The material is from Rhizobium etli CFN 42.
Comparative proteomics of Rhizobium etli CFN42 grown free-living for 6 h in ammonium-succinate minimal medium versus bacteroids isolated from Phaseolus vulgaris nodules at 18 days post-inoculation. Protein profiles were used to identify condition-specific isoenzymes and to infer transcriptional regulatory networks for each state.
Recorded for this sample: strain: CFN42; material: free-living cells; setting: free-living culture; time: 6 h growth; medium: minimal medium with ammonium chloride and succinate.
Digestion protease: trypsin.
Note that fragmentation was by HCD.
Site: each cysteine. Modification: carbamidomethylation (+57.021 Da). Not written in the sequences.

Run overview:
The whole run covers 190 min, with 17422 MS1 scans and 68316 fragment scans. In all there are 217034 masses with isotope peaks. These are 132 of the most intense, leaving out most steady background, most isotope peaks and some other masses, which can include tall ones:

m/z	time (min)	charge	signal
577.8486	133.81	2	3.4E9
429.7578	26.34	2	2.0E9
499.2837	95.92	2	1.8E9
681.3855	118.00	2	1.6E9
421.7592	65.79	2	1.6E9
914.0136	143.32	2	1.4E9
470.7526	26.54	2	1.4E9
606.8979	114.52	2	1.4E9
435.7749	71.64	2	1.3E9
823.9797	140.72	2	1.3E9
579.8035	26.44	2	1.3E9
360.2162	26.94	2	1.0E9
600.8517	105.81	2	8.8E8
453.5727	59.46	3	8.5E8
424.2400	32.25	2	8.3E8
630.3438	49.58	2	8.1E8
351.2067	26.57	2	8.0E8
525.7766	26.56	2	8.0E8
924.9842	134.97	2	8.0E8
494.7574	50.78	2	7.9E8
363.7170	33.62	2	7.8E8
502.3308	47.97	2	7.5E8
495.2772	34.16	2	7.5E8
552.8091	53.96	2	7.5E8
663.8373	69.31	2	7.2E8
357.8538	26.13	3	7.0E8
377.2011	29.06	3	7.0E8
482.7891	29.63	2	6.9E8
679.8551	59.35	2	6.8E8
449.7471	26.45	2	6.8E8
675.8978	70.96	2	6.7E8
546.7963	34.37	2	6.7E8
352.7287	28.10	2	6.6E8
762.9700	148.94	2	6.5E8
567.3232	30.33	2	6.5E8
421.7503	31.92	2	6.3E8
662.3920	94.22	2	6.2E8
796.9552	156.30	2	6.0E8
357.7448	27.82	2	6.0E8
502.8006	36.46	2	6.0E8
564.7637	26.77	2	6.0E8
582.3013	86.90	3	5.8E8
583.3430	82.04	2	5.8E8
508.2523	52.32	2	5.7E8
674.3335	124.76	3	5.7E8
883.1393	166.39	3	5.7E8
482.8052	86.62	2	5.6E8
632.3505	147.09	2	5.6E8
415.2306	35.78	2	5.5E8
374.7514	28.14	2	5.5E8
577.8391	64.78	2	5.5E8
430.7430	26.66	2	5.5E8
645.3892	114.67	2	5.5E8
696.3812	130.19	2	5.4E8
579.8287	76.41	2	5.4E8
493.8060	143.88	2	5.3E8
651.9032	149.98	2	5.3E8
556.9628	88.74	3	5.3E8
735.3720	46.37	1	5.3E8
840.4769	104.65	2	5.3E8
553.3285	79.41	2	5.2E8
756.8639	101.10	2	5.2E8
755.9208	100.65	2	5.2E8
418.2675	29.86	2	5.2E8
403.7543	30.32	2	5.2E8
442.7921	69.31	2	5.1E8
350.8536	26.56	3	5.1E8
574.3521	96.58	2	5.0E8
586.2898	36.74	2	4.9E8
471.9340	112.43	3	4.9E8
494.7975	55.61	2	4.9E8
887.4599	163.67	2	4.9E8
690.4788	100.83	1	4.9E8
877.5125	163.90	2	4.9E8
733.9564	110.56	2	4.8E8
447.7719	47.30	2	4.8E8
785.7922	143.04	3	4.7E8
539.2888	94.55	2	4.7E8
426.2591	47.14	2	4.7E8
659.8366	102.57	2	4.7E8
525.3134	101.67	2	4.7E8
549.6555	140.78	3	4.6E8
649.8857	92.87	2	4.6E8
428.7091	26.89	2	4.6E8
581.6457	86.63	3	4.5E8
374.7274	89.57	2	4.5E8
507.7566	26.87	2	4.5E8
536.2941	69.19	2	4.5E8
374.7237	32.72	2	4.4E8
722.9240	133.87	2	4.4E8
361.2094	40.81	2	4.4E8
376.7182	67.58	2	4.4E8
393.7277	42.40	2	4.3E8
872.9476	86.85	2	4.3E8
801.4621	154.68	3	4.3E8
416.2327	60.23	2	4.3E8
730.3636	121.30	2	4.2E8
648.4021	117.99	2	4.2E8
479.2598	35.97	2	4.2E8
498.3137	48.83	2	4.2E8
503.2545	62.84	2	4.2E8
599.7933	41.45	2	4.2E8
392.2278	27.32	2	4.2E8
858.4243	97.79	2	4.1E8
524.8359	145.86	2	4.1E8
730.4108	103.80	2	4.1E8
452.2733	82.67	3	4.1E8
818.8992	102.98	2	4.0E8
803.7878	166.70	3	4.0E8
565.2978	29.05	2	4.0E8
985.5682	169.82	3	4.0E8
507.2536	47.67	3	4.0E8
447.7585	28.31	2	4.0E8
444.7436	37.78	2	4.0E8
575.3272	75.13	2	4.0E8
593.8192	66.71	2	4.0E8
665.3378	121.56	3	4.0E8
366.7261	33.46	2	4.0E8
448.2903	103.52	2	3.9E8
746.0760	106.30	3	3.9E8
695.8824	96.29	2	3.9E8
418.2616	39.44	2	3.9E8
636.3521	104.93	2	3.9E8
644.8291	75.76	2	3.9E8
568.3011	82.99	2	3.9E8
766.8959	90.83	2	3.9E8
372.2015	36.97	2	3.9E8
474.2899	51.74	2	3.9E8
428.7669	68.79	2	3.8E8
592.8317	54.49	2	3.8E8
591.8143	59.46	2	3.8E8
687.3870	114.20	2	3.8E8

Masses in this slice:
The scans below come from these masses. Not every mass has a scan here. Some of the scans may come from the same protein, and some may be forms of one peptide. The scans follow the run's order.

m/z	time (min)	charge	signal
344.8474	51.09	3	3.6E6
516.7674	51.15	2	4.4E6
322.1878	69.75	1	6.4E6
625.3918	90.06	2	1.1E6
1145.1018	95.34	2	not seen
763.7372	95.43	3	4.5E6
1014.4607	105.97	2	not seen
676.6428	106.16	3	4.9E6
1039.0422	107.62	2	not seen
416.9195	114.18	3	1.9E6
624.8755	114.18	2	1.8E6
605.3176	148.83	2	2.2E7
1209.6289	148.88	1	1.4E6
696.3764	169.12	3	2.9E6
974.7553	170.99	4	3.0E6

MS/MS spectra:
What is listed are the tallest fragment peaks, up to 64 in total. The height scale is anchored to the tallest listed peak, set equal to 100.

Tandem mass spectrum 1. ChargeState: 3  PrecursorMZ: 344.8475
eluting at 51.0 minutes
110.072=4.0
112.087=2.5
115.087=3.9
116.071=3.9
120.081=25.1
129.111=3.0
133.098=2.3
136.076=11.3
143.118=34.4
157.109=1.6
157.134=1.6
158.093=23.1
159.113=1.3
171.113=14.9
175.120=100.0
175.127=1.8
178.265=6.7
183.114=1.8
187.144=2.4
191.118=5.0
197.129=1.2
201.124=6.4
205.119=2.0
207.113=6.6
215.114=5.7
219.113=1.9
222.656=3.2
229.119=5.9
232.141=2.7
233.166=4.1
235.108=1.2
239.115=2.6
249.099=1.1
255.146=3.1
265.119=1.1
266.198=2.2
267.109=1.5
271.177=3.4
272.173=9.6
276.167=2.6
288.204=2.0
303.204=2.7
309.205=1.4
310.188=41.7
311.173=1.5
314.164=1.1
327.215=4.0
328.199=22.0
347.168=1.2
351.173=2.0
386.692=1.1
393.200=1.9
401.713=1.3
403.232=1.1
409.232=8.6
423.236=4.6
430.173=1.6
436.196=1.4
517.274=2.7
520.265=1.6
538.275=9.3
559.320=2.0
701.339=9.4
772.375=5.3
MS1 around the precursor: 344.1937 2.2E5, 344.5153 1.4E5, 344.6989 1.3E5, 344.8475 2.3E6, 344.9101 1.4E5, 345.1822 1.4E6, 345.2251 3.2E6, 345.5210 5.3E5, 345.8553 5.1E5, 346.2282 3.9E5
Call: LFAYEHPR
Confidence: secure
From: Uroporphyrinogen decarboxylase (hemE, Q2K2R7)
Annotated peaks:
110.072,immonium H
112.087,immonium R-NH3
120.081,immonium F
136.076,immonium Y
157.109,y(1)-H2O
158.093,y(1)-NH3
175.120,y(1)
191.118,internal FA-CO
205.119,y(3)²⁺
207.113,internal AY-CO
219.113,internal FA
233.166,a(2)
235.108,internal AY
239.115,internal EH-CO
249.099,internal EH-H2O
255.146,y(2)-NH3
267.109,internal EH
272.173,y(2)
351.173,y(5)²⁺
386.692,y(6)²⁺
409.232,y(3)
430.173,internal YEH
520.265,y(4)-H2O
538.275,y(4)
701.339,y(5)
772.375,y(6)

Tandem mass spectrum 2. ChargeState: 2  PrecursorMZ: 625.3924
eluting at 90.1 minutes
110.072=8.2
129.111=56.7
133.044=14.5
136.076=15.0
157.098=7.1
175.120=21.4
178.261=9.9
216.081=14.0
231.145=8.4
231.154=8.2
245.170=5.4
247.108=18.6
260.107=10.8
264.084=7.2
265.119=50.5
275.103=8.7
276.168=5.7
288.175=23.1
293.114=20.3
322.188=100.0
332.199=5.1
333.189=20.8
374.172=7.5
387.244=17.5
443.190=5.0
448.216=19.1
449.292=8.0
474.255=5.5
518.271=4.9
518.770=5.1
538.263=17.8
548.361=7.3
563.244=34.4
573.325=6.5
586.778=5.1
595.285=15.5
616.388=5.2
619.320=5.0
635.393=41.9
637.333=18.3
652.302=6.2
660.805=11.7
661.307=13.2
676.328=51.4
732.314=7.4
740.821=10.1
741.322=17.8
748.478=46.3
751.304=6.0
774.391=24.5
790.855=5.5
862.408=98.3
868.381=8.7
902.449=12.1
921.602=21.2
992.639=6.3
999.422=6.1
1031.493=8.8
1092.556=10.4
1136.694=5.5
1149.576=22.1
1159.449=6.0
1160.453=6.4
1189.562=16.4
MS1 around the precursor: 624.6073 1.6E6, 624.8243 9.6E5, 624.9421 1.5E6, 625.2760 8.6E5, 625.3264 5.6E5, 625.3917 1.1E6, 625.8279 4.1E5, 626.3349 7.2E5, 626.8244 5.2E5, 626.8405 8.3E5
Call: none found
Some peaks fit a peptide that may have been co-isolated: EYVCMGTEQHVTDFR [z=3] - y(1) 175.120, b(2) 293.114, y(2) 322.188, y(4) 538.263, y(5) 637.333, y(6) 774.391, y(7) 902.449, y(8) 1031.493, y(10) 1189.562

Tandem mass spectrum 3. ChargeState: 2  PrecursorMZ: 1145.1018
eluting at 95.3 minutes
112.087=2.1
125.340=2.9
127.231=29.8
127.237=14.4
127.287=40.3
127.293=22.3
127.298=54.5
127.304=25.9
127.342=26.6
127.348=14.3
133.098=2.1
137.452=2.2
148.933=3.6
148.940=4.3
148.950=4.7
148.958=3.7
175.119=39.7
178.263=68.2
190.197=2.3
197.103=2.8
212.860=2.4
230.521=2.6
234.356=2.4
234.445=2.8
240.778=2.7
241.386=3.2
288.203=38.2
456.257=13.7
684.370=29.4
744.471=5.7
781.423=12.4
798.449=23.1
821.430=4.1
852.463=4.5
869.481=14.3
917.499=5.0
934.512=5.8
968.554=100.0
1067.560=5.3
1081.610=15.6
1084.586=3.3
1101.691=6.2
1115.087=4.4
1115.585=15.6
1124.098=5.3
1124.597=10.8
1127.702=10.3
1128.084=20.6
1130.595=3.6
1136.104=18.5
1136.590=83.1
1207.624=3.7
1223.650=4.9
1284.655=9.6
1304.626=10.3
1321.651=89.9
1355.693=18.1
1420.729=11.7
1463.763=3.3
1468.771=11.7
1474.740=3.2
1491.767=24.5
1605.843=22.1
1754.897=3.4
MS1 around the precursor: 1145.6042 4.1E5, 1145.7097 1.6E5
Call: GRLEVEHIASNDVAPGVQEIR
Confidence: secure
From: Transport secretion system IV, VirB8 protein (virB8a, Q2K2E0)
Annotated peaks:
112.087,immonium R-NH3
175.119,y(1)
197.103,b(2)-NH3
288.203,y(2)
456.257,b(4)
684.370,b(6)
781.423,y(7)-NH3
798.449,y(7)
821.430,b(7)
852.463,y(8)-NH3
869.481,y(8)
934.512,b(8)
968.554,y(9)
1136.104,precursor-H2O²⁺
1136.590,precursor-NH3²⁺
1284.655,y(12)
1304.626,b(12)-NH3
1321.651,b(12)
1355.693,y(13)
1420.729,b(13)
1463.763,a(14)
1468.771,y(14)
1474.740,b(14)-NH3
1491.767,b(14)
1605.843,y(15)

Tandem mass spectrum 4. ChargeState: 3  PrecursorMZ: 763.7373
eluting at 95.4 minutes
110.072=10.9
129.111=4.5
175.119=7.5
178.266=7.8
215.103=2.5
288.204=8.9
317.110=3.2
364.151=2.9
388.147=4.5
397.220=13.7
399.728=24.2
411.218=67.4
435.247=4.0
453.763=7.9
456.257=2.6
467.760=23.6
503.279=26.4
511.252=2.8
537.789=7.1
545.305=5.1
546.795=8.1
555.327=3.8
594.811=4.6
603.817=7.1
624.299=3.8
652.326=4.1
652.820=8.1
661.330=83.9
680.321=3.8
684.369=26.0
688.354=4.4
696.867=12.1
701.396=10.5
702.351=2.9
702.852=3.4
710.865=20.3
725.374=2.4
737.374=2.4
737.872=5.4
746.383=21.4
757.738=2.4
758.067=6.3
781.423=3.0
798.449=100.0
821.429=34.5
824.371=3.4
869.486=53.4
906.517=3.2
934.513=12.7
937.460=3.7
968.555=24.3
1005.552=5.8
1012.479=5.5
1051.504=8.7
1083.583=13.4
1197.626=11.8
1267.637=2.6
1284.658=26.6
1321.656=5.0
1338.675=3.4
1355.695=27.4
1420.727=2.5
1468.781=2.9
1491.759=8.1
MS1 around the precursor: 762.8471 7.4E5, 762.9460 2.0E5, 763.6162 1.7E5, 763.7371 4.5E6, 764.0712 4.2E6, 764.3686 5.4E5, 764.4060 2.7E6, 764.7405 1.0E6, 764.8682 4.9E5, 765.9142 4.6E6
Same neutral mass as scan 3, in a different charge state and at about the same time. The peaks in common include scan 3's y(1), y(2), y(7), y(8), y(9), y(12), y(13) and y(14).
Call: GRLEVEHIASNDVAPGVQEIR
Confidence: secure
From: Transport secretion system IV, VirB8 protein (virB8a, Q2K2E0)
Annotated peaks:
110.072,immonium H
175.119,y(1)
215.103,internal DV
288.204,y(2)
317.110,internal SND
388.147,internal ASND
399.728,y(7)²⁺
411.218,b(7)²⁺
435.247,y(8)²⁺
456.257,b(4)
467.760,b(8)²⁺
503.279,b(9)²⁺
511.252,internal PGVQE
537.789,b(10)-H2O²⁺
545.305,y(4)
546.795,b(10)²⁺
555.327,b(5)
594.811,b(11)-H2O²⁺
603.817,b(11)²⁺
652.326,b(12)-H2O²⁺
652.820,b(12)-NH3²⁺
661.330,b(12)²⁺
684.369,b(6)
701.396,y(6)
702.351,b(13)-NH3²⁺
702.852,b(13)-NH3²⁺ isotope
710.865,b(13)²⁺
737.374,b(14)-H2O²⁺
737.872,b(14)-NH3²⁺
746.383,b(14)²⁺
757.738,precursor-H2O³⁺
758.067,precursor-NH3³⁺
781.423,y(7)-NH3
798.449,y(7)
821.429,b(7)
869.486,y(8)
906.517,a(8)
934.513,b(8)
968.555,y(9)
1005.552,b(9)
1083.583,y(10)
1197.626,y(11)
1267.637,y(12)-NH3
1284.658,y(12)
1321.656,b(12)
1338.675,y(13)-NH3
1355.695,y(13)
1420.727,b(13)
1468.781,y(14)
1491.759,b(14)

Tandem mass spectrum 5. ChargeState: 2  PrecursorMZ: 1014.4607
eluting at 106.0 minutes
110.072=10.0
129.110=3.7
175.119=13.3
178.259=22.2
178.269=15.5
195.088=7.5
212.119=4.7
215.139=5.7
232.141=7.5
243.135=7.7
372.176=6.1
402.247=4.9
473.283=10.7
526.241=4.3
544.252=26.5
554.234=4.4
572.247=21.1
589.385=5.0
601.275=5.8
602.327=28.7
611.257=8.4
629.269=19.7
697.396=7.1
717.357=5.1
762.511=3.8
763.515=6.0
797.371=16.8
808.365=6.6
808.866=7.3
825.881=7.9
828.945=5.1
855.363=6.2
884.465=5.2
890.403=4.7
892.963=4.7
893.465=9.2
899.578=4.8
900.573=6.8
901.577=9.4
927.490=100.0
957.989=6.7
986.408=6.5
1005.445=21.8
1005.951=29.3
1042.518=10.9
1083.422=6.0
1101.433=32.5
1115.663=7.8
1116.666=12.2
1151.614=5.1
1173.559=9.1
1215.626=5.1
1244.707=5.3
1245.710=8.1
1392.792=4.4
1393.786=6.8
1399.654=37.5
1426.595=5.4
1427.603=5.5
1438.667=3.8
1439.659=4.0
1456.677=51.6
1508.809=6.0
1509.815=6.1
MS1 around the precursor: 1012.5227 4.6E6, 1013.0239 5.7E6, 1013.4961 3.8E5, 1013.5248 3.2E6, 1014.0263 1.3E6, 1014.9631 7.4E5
Call: FTEGHGPEMDPIDEAGIGR
Confidence: secure
From: Uroporphyrinogen decarboxylase (hemE, Q2K2R7)
Annotated peaks:
110.072,immonium H
175.119,y(1)
195.088,internal GH
232.141,y(2)
402.247,y(4)
473.283,y(5)
544.252,a(5)
554.234,b(5)-H2O
572.247,b(5)
601.275,a(6)
602.327,y(6)
611.257,b(6)-H2O
629.269,b(6)
717.357,y(7)
797.371,y(15)²⁺
825.881,y(16)²⁺
855.363,b(8)
890.403,y(17)²⁺
927.490,y(9)
986.408,b(9)
1005.951,precursor-NH3²⁺
1042.518,y(10)
1083.422,b(10)-H2O
1101.433,b(10)
1173.559,y(11)
1399.654,y(13)
1426.595,b(13)
1427.603,b(13) isotope
1438.667,y(14)-H2O
1439.659,y(14)-NH3
1456.677,y(14)

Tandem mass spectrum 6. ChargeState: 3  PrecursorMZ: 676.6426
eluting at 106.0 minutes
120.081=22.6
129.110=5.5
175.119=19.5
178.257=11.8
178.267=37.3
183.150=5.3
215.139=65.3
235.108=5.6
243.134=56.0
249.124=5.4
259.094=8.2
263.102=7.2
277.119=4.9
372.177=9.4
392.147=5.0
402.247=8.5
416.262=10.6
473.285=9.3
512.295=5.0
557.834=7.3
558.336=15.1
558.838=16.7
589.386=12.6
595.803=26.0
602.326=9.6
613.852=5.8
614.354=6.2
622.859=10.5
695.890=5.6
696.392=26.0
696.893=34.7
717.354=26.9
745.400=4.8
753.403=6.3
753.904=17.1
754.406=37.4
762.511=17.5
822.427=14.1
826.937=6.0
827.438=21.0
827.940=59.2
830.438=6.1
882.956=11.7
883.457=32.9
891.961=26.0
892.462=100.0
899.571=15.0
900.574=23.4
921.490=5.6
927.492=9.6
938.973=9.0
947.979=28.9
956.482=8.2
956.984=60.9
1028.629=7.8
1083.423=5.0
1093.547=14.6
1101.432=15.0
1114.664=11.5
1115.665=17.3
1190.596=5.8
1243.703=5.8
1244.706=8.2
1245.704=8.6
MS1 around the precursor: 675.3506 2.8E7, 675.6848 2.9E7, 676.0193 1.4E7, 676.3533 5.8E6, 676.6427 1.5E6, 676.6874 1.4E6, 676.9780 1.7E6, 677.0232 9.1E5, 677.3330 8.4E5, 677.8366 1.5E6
Same neutral mass as scan 5, in a different charge state and at about the same time. The peaks in common include scan 5's b(10), y(1), y(4), y(5), y(6), y(7) and y(9).
Call: FTEGHGPEMDPIDEAGIGR
Confidence: probable
From: Uroporphyrinogen decarboxylase (hemE, Q2K2R7)
Annotated peaks:
120.081,immonium F
175.119,y(1)
249.124,b(2)
402.247,y(4)
473.285,y(5)
602.326,y(6)
717.354,y(7)
830.438,y(8)
927.492,y(9)
1083.423,b(10)-H2O
1101.432,b(10)

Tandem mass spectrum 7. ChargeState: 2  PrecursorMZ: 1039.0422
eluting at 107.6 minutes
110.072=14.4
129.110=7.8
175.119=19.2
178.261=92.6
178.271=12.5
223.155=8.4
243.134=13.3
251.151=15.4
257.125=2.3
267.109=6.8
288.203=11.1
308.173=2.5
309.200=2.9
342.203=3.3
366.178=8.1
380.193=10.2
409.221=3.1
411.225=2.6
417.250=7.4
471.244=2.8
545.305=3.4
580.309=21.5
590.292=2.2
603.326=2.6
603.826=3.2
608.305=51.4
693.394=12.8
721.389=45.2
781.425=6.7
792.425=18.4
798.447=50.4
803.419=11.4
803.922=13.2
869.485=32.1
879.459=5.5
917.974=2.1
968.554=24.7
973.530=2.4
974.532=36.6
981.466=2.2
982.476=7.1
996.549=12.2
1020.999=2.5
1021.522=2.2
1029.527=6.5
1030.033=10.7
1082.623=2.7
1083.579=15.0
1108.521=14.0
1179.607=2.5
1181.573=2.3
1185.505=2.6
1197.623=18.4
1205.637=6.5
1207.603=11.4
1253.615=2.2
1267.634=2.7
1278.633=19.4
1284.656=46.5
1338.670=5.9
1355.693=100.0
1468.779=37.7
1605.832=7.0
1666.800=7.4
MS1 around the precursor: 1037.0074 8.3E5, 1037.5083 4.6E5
Call: LEVEHIASNDVAPGVQEIR selected as M+1
Confidence: secure
From: Transport secretion system IV, VirB8 protein (virB8a, Q2K2E0)
Annotated peaks:
110.072,immonium H
175.119,y(1)
223.155,internal HI-CO
243.134,b(2)
251.151,internal HI
267.109,internal EH
288.203,y(2)
342.203,b(3)
366.178,internal VEH
380.193,internal EHI
409.221,internal HIAS
417.250,y(3)
471.244,b(4)
545.305,y(4)
580.309,a(5)
590.292,b(5)-H2O
608.305,b(5)
693.394,a(6)
721.389,b(6)
781.425,y(7)-NH3
792.425,b(7)
798.447,y(7)
803.419,y(15)²⁺
803.922,y(15)²⁺ isotope
869.485,y(8)
879.459,b(8)
968.554,y(9)
1029.527,precursor-H2O²⁺
1030.033,precursor-NH3²⁺
1083.579,y(10)
1108.521,b(10)
1179.607,y(11)-H2O
1197.623,y(11)
1207.603,b(11)
1267.634,y(12)-NH3
1278.633,b(12)
1284.656,y(12)
1338.670,y(13)-NH3
1355.693,y(13)
1468.779,y(14)
1605.832,y(15)

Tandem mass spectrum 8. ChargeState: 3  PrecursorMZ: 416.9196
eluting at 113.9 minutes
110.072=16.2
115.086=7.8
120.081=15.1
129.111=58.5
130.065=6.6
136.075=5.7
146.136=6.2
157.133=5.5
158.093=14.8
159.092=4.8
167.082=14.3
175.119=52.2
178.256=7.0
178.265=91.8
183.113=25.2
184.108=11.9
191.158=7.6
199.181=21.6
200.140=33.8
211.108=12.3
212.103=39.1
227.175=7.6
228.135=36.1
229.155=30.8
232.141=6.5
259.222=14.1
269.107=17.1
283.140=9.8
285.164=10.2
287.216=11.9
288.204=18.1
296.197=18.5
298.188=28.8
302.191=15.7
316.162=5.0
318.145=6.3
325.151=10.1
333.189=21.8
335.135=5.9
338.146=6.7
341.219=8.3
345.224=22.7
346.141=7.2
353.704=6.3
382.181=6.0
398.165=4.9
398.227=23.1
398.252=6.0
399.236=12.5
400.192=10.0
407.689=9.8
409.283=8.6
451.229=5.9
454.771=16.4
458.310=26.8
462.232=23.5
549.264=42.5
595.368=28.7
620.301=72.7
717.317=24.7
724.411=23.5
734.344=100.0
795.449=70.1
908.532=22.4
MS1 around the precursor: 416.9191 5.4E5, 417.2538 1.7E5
Call: LNLIAEHLGLR
Confidence: secure
From: Probable DNA polymerase III, epsilon subunit protein (RHE_CH02833, Q2K6D5)
Annotated peaks:
110.072,immonium H
158.093,y(1)-NH3
175.119,y(1)
200.140,a(2)
211.108,b(2)-NH3
228.135,b(2)
288.204,y(2)
298.188,y(5)²⁺
338.146,internal AEH
341.219,b(3)
345.224,y(3)
353.704,y(6)-H2O²⁺
398.227,y(7)²⁺
451.229,internal IAEH
454.771,y(8)²⁺
458.310,y(4)
595.368,y(5)
724.411,y(6)
795.449,y(7)
908.532,y(8)

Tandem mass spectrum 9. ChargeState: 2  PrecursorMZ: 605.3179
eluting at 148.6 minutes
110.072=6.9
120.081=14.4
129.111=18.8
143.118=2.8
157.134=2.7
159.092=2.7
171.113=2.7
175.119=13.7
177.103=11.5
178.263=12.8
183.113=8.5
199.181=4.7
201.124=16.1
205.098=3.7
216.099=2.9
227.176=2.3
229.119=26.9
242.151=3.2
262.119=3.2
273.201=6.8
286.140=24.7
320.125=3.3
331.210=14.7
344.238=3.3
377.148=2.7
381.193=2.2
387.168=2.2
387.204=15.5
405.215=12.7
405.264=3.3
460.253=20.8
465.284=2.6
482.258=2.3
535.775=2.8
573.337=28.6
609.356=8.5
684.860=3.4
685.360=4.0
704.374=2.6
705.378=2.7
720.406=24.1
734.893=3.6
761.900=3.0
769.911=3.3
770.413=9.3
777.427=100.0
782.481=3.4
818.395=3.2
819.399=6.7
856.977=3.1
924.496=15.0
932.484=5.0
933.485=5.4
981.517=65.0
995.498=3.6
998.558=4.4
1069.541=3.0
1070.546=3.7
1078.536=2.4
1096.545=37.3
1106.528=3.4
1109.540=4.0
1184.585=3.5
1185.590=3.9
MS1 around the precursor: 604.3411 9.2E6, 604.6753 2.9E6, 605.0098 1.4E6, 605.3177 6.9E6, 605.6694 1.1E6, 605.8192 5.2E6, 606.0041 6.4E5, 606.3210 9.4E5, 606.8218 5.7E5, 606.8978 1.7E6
Call: LDGFGFIEGVR
Confidence: secure
From: Chemotaxis two-component response regulator protein (cheY1, Q2KCI2)
Annotated peaks:
120.081,immonium F
175.119,y(1)
177.103,internal GF-CO
201.124,a(2)
205.098,internal GF
229.119,b(2)
262.119,internal GFG
286.140,b(3)
320.125,internal DGF
331.210,y(3)
377.148,internal DGFG
460.253,y(4)
482.258,y(9)-H2O²⁺
573.337,y(5)
720.406,y(6)
777.427,y(7)
924.496,y(8)
981.517,y(9)
1078.536,y(10)-H2O
1096.545,y(10)

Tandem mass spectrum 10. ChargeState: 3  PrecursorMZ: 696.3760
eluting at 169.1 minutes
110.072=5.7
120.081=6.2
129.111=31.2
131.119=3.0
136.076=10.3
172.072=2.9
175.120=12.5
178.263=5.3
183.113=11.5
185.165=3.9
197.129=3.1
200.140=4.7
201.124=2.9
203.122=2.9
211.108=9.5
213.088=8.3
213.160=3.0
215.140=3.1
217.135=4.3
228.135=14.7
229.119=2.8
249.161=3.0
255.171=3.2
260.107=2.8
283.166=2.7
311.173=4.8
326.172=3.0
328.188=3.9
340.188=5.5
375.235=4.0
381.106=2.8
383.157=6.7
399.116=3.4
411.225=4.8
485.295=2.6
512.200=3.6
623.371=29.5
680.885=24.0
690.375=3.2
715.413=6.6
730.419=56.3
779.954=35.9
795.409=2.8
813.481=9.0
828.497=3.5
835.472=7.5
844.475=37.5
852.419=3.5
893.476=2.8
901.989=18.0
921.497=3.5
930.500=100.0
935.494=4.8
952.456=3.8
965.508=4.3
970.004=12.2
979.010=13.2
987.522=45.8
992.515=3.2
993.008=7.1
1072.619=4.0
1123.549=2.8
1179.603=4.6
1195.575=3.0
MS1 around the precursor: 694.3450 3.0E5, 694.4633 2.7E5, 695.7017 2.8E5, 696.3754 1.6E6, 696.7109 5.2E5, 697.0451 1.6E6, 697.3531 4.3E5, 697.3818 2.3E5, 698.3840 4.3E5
Call: LNGDEVVDYLRPVLETVR
Confidence: secure
From: Uroporphyrinogen decarboxylase (hemE, Q2K2R7)
Annotated peaks:
136.076,immonium Y
172.072,internal NG
175.120,y(1)
183.113,internal TV-H2O
185.165,internal VL-CO
197.129,internal PV
200.140,a(2)
201.124,internal TV
211.108,b(2)-NH3
213.160,internal VL
228.135,b(2)
229.119,internal EV
328.188,internal EVV
375.235,y(3)
383.157,b(4)-NH3
485.295,y(8)²⁺
512.200,b(5)-NH3
623.371,y(10)²⁺
680.885,y(11)²⁺
690.375,precursor-H2O³⁺
730.419,y(12)²⁺
779.954,y(13)²⁺
813.481,y(7)
835.472,y(14)-H2O²⁺
844.475,y(14)²⁺
893.476,y(15)-NH3²⁺
901.989,y(15)²⁺
921.497,y(16)-H2O²⁺
930.500,y(16)²⁺
979.010,y(17)-NH3²⁺
987.522,y(17)²⁺

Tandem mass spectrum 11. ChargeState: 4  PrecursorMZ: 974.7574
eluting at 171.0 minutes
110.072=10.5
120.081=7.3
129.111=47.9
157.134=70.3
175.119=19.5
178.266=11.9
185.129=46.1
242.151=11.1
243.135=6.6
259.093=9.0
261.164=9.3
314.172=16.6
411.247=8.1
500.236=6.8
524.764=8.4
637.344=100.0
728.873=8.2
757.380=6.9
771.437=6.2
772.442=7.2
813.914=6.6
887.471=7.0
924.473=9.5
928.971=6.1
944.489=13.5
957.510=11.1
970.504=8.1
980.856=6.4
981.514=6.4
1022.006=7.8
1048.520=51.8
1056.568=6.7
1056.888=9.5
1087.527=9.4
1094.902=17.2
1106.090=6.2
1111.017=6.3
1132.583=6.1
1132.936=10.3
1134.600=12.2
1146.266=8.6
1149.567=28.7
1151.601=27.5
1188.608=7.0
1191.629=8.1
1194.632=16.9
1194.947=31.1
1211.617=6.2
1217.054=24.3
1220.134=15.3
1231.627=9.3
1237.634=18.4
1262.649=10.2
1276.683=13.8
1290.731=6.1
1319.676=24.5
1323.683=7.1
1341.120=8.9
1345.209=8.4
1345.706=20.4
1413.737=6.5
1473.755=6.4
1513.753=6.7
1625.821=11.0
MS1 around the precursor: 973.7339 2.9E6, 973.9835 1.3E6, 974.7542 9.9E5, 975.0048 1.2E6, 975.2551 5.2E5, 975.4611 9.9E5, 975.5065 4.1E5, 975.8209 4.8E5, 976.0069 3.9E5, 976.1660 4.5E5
Call: ALEEGIDDILHHLGNGPLIFNLGHGITPQADPEHVR selected as M+1
Confidence: secure
From: Uroporphyrinogen decarboxylase (hemE, Q2K2R7)
Annotated peaks:
110.072,immonium H
120.081,immonium F
157.134,a(2)
175.119,y(1)
185.129,b(2)
243.135,internal LE
259.093,internal EE
314.172,b(3)
411.247,y(3)
500.236,b(5)
524.764,y(9)²⁺
637.344,y(5)
728.873,b(13)²⁺
757.380,b(14)²⁺
813.914,y(15)²⁺
944.489,y(17)²⁺
1048.520,y(9)
1056.568,y(29)³⁺
1094.902,y(30)³⁺
1106.090,y(20)²⁺
1132.583,y(31)³⁺
1134.600,y(21)²⁺
1149.567,y(10)
1151.601,y(32)³⁺
1191.629,b(22)²⁺
1211.617,b(23)-NH3²⁺
1220.134,b(23)²⁺
1237.634,y(34)³⁺
1262.649,y(11)
1276.683,y(24)²⁺
1319.676,y(12)
1345.209,y(25)²⁺
1345.706,y(25)²⁺ isotope
1413.737,y(26)²⁺
1513.753,b(14)

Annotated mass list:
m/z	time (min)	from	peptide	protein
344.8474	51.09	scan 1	LFAYEHPR	hemE
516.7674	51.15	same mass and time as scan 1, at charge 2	LFAYEHPR	hemE
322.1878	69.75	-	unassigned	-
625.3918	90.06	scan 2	unassigned	-
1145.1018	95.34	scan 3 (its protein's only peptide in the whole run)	GRLEVEHIASNDVAPGVQEIR	virB8a (rests on one peptide)
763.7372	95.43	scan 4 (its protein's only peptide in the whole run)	GRLEVEHIASNDVAPGVQEIR	virB8a (rests on one peptide)
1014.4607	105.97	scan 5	FTEGHGPEMDPIDEAGIGR	hemE
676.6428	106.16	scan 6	FTEGHGPEMDPIDEAGIGR	hemE
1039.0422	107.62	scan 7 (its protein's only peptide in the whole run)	LEVEHIASNDVAPGVQEIR selected as M+1	virB8a (rests on one peptide)
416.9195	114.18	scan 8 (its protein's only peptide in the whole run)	LNLIAEHLGLR	Probable DNA polymerase III, epsilon subunit protein (Q2K6D5) (rests on one peptide)
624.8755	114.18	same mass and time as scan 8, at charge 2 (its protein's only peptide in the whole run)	LNLIAEHLGLR	Probable DNA polymerase III, epsilon subunit protein (Q2K6D5) (rests on one peptide)
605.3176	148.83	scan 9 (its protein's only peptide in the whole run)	LDGFGFIEGVR	cheY1 (rests on one peptide)
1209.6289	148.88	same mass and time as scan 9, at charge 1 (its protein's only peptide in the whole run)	LDGFGFIEGVR	cheY1 (rests on one peptide)
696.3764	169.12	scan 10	LNGDEVVDYLRPVLETVR	hemE
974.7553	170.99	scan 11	ALEEGIDDILHHLGNGPLIFNLGHGITPQADPEHVR selected as M+1	hemE

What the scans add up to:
- Scans 1, 5, 6, 10 and 11: 4 peptides of Uroporphyrinogen decarboxylase (hemE, Q2K2R7). These scans cover residues 66-102, 142-149 and 274-309 of its 323 residues.
- Scans 3, 4 and 7: 2 peptides of Transport secretion system IV, VirB8 protein (virB8a, Q2K2E0). These scans cover residues 176-196 of its 257 residues.